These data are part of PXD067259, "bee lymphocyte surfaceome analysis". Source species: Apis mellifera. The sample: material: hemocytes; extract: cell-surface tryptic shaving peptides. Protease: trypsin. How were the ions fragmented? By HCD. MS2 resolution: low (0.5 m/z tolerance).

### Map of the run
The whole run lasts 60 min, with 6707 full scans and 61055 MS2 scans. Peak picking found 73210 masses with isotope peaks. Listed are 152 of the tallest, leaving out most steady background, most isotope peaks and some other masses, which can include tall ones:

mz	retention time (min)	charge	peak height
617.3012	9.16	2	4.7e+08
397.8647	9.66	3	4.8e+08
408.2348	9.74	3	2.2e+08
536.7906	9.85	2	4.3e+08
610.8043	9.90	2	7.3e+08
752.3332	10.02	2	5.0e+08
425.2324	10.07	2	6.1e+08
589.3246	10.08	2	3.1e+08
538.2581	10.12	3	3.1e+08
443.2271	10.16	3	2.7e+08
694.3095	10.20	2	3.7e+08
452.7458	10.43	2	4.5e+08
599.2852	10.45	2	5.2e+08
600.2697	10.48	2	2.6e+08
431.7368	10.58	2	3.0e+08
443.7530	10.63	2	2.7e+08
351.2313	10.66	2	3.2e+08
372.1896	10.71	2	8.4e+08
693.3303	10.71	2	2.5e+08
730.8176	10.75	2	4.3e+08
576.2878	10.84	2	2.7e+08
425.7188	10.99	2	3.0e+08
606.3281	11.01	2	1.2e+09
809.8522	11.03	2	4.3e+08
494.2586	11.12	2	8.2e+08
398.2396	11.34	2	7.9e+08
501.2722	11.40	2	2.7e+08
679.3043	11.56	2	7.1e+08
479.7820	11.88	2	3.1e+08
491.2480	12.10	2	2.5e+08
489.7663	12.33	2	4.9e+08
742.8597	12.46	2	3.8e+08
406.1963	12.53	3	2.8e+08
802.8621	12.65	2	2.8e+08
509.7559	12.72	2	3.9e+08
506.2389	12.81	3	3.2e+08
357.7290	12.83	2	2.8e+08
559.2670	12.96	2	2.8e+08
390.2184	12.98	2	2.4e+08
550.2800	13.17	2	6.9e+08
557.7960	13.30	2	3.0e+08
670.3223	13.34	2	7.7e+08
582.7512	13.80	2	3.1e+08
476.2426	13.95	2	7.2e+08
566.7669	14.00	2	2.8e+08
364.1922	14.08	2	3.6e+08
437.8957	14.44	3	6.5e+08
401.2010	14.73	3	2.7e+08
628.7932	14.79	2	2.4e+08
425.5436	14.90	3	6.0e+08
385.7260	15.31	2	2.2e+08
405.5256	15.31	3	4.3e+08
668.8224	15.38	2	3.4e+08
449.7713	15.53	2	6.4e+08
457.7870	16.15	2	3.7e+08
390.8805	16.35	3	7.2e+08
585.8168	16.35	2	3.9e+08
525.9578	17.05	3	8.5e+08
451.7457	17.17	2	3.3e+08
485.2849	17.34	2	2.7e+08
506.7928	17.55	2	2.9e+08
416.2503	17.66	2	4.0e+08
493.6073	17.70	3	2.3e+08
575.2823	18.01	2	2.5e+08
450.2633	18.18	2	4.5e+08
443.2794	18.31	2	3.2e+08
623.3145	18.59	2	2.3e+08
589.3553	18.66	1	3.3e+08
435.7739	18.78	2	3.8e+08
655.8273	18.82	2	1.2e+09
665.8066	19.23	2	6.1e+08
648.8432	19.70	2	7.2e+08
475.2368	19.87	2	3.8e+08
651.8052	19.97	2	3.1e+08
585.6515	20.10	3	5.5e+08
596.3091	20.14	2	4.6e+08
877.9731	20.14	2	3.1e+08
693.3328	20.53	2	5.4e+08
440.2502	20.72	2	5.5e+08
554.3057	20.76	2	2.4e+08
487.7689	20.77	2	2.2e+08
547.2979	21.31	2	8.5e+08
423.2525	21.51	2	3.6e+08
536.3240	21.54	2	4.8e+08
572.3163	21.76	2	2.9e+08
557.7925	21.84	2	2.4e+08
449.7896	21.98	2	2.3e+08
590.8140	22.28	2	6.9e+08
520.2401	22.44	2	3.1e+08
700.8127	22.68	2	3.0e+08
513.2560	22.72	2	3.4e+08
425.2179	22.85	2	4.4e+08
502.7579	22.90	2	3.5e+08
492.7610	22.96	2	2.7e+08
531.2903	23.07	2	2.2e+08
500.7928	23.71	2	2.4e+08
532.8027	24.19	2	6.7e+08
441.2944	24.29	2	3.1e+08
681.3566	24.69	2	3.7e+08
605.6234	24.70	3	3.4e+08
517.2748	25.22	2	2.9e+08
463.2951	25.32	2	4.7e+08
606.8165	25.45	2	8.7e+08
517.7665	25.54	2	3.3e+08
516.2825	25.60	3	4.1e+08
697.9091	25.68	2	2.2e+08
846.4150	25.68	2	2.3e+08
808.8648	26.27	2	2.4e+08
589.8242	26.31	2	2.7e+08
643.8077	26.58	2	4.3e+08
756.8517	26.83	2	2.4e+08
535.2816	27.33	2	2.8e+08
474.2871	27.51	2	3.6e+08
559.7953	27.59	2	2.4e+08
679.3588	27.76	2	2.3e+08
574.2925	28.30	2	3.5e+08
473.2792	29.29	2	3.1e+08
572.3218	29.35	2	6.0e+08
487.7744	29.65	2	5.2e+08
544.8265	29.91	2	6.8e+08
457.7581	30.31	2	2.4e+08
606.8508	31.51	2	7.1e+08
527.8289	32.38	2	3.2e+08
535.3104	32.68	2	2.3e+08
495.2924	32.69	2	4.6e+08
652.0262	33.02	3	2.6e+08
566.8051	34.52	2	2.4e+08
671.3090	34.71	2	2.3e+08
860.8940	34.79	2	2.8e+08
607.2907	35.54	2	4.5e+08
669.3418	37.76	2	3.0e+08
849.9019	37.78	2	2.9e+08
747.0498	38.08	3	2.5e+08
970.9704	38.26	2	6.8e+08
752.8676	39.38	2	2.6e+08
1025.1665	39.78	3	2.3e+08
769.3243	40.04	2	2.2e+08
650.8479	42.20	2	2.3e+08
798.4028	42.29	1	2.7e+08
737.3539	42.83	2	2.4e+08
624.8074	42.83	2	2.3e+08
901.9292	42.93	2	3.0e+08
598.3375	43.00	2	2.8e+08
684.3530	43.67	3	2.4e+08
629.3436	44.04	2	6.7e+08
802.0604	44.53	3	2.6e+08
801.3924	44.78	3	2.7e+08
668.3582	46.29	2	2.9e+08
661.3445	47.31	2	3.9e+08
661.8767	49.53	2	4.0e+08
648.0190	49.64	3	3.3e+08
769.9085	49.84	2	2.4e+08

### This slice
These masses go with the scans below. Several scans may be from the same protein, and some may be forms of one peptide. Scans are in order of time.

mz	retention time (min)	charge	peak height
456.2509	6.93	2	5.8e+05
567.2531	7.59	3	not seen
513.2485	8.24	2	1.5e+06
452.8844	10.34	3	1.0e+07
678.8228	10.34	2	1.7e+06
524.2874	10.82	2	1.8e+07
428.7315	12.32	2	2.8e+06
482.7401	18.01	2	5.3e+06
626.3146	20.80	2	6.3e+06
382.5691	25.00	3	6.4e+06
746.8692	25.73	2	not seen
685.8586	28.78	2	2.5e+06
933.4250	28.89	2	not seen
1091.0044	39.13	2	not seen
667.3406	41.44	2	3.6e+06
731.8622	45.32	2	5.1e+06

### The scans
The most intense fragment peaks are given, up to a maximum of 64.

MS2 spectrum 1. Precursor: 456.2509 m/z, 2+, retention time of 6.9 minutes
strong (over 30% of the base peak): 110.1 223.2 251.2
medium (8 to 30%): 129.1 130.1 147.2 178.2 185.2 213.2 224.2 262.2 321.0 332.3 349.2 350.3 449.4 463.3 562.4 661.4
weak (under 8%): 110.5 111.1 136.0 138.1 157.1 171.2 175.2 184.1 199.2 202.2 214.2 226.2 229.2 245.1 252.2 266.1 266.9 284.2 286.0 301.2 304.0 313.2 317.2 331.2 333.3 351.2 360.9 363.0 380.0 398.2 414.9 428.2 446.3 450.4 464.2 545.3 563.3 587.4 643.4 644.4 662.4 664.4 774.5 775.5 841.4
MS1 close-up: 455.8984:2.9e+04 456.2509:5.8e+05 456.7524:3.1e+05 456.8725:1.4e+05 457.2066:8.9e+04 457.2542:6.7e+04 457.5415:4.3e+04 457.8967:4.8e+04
Interpretation: HIESALNK, likely
Ions assigned:
129.1,y1-H2O
147.2,y1
223.2,a2
251.2,b2
449.4,b4-H2O
450.4,b4-H2O isotope
643.4,y6-H2O
661.4,y6
662.4,y6 isotope
774.5,y7
775.5,y7 isotope

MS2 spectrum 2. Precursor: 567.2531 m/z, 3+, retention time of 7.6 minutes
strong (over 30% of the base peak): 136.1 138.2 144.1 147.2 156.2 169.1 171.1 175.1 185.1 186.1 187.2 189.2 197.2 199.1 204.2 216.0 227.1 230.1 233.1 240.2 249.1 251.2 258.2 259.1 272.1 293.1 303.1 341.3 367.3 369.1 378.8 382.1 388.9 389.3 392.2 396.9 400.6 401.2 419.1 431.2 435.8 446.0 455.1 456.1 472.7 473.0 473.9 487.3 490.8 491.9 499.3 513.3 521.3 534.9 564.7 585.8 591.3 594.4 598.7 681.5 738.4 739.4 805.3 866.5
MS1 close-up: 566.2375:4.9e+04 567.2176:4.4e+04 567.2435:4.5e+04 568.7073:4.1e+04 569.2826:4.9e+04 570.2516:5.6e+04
Interpretation: M(ox)LQDGSGEGAGSPGHAGR, near certain
Ions assigned:
175.1,y1
233.1,a2
303.1,y3
389.3,b3
594.4,y6
681.5,y7
738.4,y8
866.5,y10

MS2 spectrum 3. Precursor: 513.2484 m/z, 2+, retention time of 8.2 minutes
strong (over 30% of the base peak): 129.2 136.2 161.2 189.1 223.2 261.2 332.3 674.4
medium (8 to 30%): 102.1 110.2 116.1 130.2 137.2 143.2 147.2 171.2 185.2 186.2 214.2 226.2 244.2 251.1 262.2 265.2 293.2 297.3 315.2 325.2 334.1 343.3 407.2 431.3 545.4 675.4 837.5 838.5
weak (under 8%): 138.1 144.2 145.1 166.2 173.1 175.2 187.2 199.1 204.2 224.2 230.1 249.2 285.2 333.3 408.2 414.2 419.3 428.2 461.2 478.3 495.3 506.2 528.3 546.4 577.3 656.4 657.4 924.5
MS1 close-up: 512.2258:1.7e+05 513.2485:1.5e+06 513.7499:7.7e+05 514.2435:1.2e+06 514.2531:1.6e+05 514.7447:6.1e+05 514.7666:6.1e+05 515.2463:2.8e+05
Interpretation: TSYENVANK, near certain
Ions assigned:
129.2,y1-H2O
136.2,immonium Y
147.2,y1
161.2,a2
171.2,b2-H2O
189.1,b2
244.2,y2-NH3
261.2,y2
315.2,y3-NH3
332.3,y3
334.1,b3-H2O
419.3,y7++
431.3,y4
528.3,y5-NH3
545.4,y5
546.4,y5 isotope
577.3,b5-H2O
656.4,y6-H2O
674.4,y6
675.4,y6 isotope
837.5,y7
838.5,y7 isotope
924.5,y8

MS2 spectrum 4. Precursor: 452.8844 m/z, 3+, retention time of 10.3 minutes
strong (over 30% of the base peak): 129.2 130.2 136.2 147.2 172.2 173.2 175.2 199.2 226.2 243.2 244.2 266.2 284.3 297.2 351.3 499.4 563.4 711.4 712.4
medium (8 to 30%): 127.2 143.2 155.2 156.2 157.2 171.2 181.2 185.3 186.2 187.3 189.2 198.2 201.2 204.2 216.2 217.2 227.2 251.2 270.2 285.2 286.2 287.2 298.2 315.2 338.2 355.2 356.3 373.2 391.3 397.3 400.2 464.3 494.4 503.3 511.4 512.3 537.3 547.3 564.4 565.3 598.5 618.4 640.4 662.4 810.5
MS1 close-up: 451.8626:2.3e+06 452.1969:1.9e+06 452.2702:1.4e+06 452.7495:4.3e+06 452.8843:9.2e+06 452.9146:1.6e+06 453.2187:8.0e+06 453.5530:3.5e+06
Interpretation: SSENEVAENLHK, near certain
Ions assigned:
129.2,y1-H2O
147.2,y1
175.2,b2
199.2,y3++
266.2,y2-H2O
284.3,y2
286.2,b3-H2O
397.3,y3
400.2,b4-H2O
511.4,y4
537.3,b10++
547.3,b5
640.4,y5
711.4,y6
712.4,y6 isotope
810.5,y7

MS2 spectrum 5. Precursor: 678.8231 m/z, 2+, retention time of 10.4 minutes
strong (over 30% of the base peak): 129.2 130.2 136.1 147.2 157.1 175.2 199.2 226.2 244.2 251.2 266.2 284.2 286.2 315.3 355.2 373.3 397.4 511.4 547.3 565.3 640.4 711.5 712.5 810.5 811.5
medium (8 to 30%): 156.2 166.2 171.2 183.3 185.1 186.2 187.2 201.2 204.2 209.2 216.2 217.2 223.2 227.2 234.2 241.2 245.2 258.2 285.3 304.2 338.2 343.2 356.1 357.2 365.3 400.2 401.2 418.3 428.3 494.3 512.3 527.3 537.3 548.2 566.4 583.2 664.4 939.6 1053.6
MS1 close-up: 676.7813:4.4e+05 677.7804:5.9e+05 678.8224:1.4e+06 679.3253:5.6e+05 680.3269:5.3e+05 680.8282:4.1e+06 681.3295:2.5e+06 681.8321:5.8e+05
Same neutral mass as scan 4, at another charge and at about the same time. The peaks in common include that scan's b2, b5, y2, y3, y4, y5, y6 and y7.
Interpretation: SSENEVAENLHK, near certain
Ions assigned:
129.2,y1-H2O
147.2,y1 or a2
157.1,b2-H2O
175.2,b2
266.2,y2-H2O
284.2,y2
286.2,b3-H2O
304.2,b3
397.4,y3
400.2,b4-H2O
401.2,b4-NH3
418.3,b4
494.3,y4-NH3
511.4,y4
527.3,y9++
547.3,b5
548.2,b5 isotope
640.4,y5
711.5,y6
712.5,y6 isotope
810.5,y7
811.5,y7 isotope
939.6,y8
1053.6,y9

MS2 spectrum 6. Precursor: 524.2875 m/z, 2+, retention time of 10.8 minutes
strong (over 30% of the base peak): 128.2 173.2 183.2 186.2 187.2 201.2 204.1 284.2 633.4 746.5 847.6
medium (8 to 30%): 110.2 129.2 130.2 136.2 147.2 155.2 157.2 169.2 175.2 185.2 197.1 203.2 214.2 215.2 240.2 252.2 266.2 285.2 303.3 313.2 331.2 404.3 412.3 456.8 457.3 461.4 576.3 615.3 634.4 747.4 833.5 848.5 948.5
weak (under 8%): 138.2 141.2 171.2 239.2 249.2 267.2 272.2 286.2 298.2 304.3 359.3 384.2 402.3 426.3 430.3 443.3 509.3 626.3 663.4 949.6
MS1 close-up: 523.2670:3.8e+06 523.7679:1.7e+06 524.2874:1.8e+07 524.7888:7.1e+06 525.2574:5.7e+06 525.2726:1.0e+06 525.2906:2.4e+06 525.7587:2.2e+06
Interpretation: VTTIGDGTVGK, near certain
Ions assigned:
147.2,y1
173.2,a2
183.2,b2-H2O
186.2,y2-H2O
187.2,y2-NH3
201.2,b2
204.1,y2
284.2,b3-H2O
303.3,y3
404.3,y4
443.3,y5-H2O
461.4,y5
576.3,y6
626.3,b7-H2O
633.4,y7
634.4,y7 isotope
746.5,y8
747.4,y8 isotope
847.6,y9
848.5,y9 isotope
948.5,y10
949.6,y10 isotope

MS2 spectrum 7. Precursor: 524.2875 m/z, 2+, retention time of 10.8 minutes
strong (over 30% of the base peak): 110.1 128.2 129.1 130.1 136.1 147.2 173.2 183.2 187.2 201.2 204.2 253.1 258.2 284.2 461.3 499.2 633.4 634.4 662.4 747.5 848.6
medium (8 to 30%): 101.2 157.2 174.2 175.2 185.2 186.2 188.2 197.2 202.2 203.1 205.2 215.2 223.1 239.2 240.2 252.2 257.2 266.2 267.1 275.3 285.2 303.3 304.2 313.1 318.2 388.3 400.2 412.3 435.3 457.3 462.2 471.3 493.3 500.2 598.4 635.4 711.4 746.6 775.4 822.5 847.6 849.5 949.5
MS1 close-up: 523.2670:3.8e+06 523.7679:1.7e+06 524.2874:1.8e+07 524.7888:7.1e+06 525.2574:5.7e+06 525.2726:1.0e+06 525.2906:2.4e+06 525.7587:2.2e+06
Same precursor as scan 6 and at about the same time. Recurring here: scan 6's b2, y1, y2, y3, y5, y7, y8 and y9.
Interpretation: VTTIGDGTVGK, near certain
Ions assigned:
129.1,y1-H2O
147.2,y1
173.2,a2
183.2,b2-H2O
186.2,y2-H2O
201.2,b2
204.2,y2
284.2,b3-H2O
303.3,y3
461.3,y5
633.4,y7
746.6,y8
847.6,y9

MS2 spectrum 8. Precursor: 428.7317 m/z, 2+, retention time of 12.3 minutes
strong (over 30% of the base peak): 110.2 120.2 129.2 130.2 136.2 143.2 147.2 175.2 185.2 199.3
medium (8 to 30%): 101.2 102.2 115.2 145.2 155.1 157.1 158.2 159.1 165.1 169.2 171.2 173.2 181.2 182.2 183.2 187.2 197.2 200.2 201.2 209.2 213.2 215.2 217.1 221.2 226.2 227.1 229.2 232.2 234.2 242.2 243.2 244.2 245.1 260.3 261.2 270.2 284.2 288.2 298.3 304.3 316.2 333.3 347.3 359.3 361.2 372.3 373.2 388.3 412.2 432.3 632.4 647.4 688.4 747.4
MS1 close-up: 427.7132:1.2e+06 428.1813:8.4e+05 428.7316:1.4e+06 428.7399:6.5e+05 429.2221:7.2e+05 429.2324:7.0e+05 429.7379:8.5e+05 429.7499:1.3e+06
Interpretation: none found

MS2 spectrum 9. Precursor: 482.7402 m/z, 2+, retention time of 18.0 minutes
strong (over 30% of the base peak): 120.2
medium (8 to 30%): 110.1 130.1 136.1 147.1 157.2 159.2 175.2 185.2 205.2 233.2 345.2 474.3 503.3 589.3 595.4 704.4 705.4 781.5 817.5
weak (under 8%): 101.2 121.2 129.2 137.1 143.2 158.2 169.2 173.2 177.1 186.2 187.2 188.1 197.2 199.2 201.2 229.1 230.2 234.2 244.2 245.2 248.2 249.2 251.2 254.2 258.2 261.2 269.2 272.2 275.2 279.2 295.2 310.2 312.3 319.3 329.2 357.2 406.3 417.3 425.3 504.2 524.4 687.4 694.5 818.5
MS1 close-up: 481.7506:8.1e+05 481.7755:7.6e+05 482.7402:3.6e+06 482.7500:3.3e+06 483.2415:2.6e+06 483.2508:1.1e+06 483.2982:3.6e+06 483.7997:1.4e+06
Interpretation: FLDDEGIR, very likely
Ions assigned:
157.2,y1-H2O
175.2,y1
233.2,a2
261.2,b2
295.2,y5++
345.2,y3
474.3,y4
589.3,y5
687.4,y6-NH3
704.4,y6
705.4,y6 isotope
817.5,y7
818.5,y7 isotope

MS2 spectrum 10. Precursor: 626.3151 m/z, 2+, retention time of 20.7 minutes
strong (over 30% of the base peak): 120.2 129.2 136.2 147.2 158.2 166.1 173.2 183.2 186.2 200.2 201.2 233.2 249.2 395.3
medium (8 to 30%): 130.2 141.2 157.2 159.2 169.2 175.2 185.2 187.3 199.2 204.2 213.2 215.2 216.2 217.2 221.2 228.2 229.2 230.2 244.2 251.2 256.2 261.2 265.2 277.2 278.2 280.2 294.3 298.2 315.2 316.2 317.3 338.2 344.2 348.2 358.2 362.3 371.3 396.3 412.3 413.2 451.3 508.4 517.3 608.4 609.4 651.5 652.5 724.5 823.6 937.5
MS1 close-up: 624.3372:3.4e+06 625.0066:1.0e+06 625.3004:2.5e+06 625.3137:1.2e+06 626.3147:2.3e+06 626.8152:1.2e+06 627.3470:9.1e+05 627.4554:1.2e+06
Interpretation: NAENVDTITFK, near certain
Ions assigned:
120.2,immonium F
129.2,y1-H2O
147.2,y1
158.2,a2
169.2,b2-NH3
186.2,b2
277.2,y2-NH3
294.3,y2
298.2,b3-NH3
315.2,b3
395.3,y3
412.3,b4-NH3
508.4,y4
609.4,y5
724.5,y6
823.6,y7
937.5,y8

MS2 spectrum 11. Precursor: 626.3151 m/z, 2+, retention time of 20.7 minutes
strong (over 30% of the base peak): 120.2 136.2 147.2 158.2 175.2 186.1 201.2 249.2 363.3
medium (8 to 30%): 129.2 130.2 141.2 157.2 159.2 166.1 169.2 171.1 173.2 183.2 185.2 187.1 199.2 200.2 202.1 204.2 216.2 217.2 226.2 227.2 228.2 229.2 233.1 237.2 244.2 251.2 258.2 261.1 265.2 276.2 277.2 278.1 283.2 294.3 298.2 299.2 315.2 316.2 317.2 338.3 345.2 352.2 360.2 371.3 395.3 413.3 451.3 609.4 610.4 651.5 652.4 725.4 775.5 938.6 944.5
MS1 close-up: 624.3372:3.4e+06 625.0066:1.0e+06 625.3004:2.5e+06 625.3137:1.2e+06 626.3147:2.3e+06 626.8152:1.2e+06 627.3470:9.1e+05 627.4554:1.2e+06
The same precursor as scan 10 and at about the same time. Recurring here: scan 10's b2, b3, y1, y2, y3 and y5.
Interpretation: NAENVDTITFK, near certain
Ions assigned:
120.2,immonium F
129.2,y1-H2O
147.2,y1
158.2,a2
169.2,b2-NH3
186.1,b2
276.2,y2-H2O
277.2,y2-NH3
294.3,y2
298.2,b3-NH3
315.2,b3
395.3,y3
609.4,y5

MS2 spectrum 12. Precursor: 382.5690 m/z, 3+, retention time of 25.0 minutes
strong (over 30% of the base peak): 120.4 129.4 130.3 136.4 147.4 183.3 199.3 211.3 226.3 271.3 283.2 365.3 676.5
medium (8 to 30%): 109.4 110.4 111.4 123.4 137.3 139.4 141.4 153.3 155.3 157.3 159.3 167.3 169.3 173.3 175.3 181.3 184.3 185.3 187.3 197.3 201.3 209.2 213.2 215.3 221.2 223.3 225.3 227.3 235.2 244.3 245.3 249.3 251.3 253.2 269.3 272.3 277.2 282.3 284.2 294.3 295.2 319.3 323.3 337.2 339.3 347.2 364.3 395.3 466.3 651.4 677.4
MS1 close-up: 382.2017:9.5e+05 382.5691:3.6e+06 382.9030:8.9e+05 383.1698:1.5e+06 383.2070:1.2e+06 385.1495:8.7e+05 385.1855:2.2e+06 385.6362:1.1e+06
Interpretation: LLDKPLATFK, near certain
Ions assigned:
147.4,y1
199.3,a2
209.2,b2-H2O
277.2,y2-NH3
294.3,y2
395.3,y3
466.3,y4
676.5,y6
677.4,y6 isotope

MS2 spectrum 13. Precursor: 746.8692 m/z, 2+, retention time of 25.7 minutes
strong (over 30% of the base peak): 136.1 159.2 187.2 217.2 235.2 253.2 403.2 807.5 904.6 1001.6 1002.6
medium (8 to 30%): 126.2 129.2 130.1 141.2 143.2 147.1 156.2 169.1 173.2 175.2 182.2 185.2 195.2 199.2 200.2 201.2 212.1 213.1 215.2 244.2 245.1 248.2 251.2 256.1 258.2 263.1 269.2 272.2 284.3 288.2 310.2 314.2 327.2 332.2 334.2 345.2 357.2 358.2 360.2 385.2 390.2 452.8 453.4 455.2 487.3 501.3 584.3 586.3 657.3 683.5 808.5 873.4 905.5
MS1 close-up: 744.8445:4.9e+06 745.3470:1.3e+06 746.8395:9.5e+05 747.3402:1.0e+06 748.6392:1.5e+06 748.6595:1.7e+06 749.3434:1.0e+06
Interpretation: ADFSAPPPYEVATK, very likely
Ions assigned:
129.2,y1-H2O
136.1,immonium Y
147.1,y1
159.2,a2
169.1,b2-H2O
187.2,b2
248.2,y2
334.2,b3
403.2,b4-H2O
452.8,y8++
807.5,y7
808.5,y7 isotope
904.6,y8
905.5,y8 isotope
1001.6,y9
1002.6,y9 isotope

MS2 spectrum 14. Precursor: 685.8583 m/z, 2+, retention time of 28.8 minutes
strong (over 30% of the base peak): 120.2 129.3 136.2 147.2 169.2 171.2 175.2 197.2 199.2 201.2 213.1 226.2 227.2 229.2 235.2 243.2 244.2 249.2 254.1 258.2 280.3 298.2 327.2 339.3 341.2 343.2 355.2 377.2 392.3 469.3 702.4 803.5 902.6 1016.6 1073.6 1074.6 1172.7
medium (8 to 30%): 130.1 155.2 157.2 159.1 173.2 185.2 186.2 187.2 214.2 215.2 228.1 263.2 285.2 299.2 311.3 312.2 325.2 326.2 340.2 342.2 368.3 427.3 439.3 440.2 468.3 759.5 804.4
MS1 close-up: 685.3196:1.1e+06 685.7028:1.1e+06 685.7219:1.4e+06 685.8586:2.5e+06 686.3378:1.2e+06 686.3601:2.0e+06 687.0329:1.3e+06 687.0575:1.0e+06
Interpretation: TPVGNVTPLDAMR, near certain
Ions assigned:
157.2,y1-H2O
171.2,a2
175.2,y1
199.2,b2
280.3,b3-H2O
298.2,b3
327.2,a4
355.2,b4
377.2,y3
469.3,b5
702.4,y6
803.5,y7
804.4,y7 isotope
902.6,y8
1016.6,y9
1073.6,y10
1074.6,y10 isotope
1172.7,y11

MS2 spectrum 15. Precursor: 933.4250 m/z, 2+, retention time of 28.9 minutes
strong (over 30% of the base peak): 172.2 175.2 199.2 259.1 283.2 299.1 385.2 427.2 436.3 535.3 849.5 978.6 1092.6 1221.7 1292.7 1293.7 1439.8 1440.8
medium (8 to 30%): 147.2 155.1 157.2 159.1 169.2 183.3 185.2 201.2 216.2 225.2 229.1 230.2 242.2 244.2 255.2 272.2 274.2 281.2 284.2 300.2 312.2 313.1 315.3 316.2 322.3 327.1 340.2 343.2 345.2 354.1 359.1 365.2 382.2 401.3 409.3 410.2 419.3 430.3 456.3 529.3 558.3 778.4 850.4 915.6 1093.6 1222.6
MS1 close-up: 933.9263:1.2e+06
Interpretation: SGPGQFAENEANEVNFR, near certain
Ions assigned:
157.2,y1-H2O
175.2,y1
242.2,b3
281.2,b4-H2O
299.1,b4
322.3,y2
409.3,b5-H2O
419.3,y3-NH3
427.2,b5
436.3,y3
535.3,y4
778.4,y6
849.5,y7
850.4,y7 isotope
978.6,y8
1092.6,y9
1093.6,y9 isotope
1221.7,y10
1222.6,y10 isotope
1292.7,y11
1293.7,y11 isotope
1439.8,y12
1440.8,y12 isotope

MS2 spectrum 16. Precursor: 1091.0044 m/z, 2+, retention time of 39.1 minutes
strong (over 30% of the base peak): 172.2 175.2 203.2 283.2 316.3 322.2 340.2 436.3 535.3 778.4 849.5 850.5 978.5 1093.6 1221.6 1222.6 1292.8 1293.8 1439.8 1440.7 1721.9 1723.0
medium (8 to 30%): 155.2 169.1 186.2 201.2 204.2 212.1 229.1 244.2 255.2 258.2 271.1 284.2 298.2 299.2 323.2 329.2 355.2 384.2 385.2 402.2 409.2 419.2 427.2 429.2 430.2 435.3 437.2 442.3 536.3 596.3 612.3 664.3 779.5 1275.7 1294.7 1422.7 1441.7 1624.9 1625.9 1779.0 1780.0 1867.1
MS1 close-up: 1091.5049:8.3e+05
Compared with scan 15, this peptide measures about 315.16 Da heavier. Shared peaks include that scan's y3, y4, y6, y7, y8, y10, y11 and y12.
Interpretation: AMLSGPGQFAENEANEVNFR, near certain
Ions assigned:
175.2,y1 or a2
203.2,b2
298.2,b3-H2O
299.2,b3-NH3
316.3,b3
322.2,y2
385.2,b4-H2O
419.2,y3-NH3
436.3,y3
437.2,y3 isotope
442.3,b5-H2O
535.3,y4
536.3,y4 isotope
596.3,b7-H2O
664.3,y5
778.4,y6
779.5,y6 isotope
849.5,y7
850.5,y7 isotope
978.5,y8
1221.6,y10
1222.6,y10 isotope
1275.7,y11-NH3
1292.8,y11
1293.8,y11 isotope
1422.7,y12-NH3
1439.8,y12
1440.7,y12 isotope
1624.9,y14
1625.9,y14 isotope
1721.9,y15
1723.0,y15 isotope
1779.0,y16
1780.0,y16 isotope

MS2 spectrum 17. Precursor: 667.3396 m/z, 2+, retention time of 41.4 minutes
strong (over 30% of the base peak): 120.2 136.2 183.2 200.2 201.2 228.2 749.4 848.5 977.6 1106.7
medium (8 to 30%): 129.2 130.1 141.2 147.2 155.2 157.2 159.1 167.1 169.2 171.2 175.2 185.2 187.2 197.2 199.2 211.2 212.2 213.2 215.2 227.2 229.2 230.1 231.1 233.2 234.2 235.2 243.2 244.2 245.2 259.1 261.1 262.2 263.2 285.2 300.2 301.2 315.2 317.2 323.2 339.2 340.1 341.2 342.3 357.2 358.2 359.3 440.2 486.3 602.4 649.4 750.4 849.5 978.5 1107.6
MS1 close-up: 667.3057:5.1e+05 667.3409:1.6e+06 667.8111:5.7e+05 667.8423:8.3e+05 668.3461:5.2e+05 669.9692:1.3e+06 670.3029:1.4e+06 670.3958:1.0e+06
Interpretation: NLEEVFNEAIR, near certain
Ions assigned:
120.2,immonium F
157.2,y1-H2O
175.2,y1
200.2,a2
211.2,b2-NH3
228.2,b2
339.2,b3-H2O
341.2,y3-H2O
357.2,b3
359.3,y3
486.3,b4
602.4,y5
749.4,y6
750.4,y6 isotope
848.5,y7
849.5,y7 isotope
977.6,y8
978.5,y8 isotope
1106.7,y9
1107.6,y9 isotope

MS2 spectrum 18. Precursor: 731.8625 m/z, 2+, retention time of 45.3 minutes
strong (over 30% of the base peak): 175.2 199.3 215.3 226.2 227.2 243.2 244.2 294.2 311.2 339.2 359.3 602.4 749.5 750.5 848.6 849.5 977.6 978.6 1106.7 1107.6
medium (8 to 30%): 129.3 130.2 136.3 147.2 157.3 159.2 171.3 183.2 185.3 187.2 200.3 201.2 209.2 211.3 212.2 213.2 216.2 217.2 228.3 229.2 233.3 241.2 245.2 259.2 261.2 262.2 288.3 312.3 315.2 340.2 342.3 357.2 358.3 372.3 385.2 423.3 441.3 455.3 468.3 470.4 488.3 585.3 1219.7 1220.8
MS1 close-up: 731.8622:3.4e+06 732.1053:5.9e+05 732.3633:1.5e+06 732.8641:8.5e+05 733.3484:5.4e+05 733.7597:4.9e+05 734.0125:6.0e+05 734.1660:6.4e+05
Relative to scan 17, the neutral mass is about 129.05 Da heavier. Shared peaks include scan 17's y1, y3, y5, y6, y7, y8 and y9. Moved by the same mass: scan 17's b2 to 357.2 (b3 here).
Interpretation: ENLEEVFNEAIR, near certain
Ions assigned:
157.3,y1-H2O
175.2,y1
226.2,b2-H2O
244.2,b2
288.3,y2
339.2,b3-H2O
342.3,y3-NH3
357.2,b3
359.3,y3
468.3,b4-H2O
470.4,y4-H2O
488.3,y4
585.3,y5-NH3
602.4,y5
749.5,y6
750.5,y6 isotope
848.6,y7
849.5,y7 isotope
977.6,y8
978.6,y8 isotope
1106.7,y9
1107.6,y9 isotope
1219.7,y10
1220.8,y10 isotope

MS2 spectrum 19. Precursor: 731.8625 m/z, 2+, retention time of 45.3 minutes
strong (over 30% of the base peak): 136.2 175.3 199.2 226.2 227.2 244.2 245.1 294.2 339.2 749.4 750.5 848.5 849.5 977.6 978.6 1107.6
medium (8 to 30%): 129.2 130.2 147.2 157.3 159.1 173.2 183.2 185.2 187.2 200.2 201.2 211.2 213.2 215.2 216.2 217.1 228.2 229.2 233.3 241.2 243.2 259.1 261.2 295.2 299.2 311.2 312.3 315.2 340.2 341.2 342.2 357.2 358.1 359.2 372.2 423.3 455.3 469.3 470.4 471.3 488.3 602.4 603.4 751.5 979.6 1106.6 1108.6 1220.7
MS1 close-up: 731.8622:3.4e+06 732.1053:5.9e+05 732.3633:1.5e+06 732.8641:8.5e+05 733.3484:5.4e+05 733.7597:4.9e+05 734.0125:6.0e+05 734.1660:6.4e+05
Same precursor as scan 18 and at about the same time. Recurring here: that scan's y1, y3, y4, y5, y6, y7, y8 and y9.
Interpretation: ENLEEVFNEAIR, near certain
Ions assigned:
157.3,y1-H2O
175.3,y1
226.2,b2-H2O
244.2,b2
339.2,b3-H2O
357.2,b3
359.2,y3
469.3,b4-NH3
470.4,y4-H2O
488.3,y4
602.4,y5
749.4,y6
848.5,y7
977.6,y8
1106.6,y9

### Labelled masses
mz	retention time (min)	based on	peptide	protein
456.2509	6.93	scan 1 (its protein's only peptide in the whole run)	HIESALNK (uncertain)	VWFA and cache domain-containing protein 1 (A0A7M7GU33), if the peptide is right (rests on one peptide)
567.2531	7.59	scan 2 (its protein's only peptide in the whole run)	M(ox)LQDGSGEGAGSPGHAGR	J domain-containing protein isoform X1 (A0A7M7L974) (rests on one peptide)
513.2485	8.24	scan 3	TSYENVANK	Ras-like GTP-binding protein RhoL isoform X1 (A0A7M7L4R4)
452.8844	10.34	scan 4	SSENEVAENLHK	Ribosome assembly factor mrt4 (A0A7M7R6H4)
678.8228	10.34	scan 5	SSENEVAENLHK	Ribosome assembly factor mrt4 (A0A7M7R6H4)
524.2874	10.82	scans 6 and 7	VTTIGDGTVGK	Ras-like GTP-binding protein RhoL isoform X1 (A0A7M7L4R4)
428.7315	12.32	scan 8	unlabelled	-
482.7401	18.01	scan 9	FLDDEGIR	-
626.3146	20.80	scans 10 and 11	NAENVDTITFK	Ras-like GTP-binding protein RhoL isoform X1 (A0A7M7L4R4)
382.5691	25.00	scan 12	LLDKPLATFK	Ribosome assembly factor mrt4 (A0A7M7R6H4)
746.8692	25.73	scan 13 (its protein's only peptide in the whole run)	ADFSAPPPYEVATK	NEDD4 family-interacting protein 1-like (A0A7M7R8S1) (rests on one peptide)
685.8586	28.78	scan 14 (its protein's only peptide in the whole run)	TPVGNVTPLDAMR	Large ribosomal subunit protein mL50 (A0A7M7G1Q2) (rests on one peptide)
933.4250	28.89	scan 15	SGPGQFAENEANEVNFR	Elongin-C (A0A7M7R344)
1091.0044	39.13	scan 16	AMLSGPGQFAENEANEVNFR	Elongin-C (A0A7M7R344)
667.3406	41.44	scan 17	NLEEVFNEAIR	Ras-like GTP-binding protein RhoL isoform X1 (A0A7M7L4R4)
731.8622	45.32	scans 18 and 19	ENLEEVFNEAIR	Ras-like GTP-binding protein RhoL isoform X1 (A0A7M7L4R4)

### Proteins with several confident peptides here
- Scans 3, 6, 7, 10, 11, 17, 18 and 19: 5 peptides of Ras-like GTP-binding protein RhoL isoform X1 (552419, A0A7M7L4R4). These scans cover residues 20-30, 102-110, 135-145 and 168-179 of its 193 residues.
- Scans 4, 5 and 12: 2 peptides of Ribosome assembly factor mrt4 (LOC410200, A0A7M7R6H4). These scans cover residues 80-91 and 192-201 of its 243 residues.
- Scans 15 and 16: 2 peptides of Elongin-C (409140, A0A7M7R344). These scans cover residues 77-96 of its 145 residues.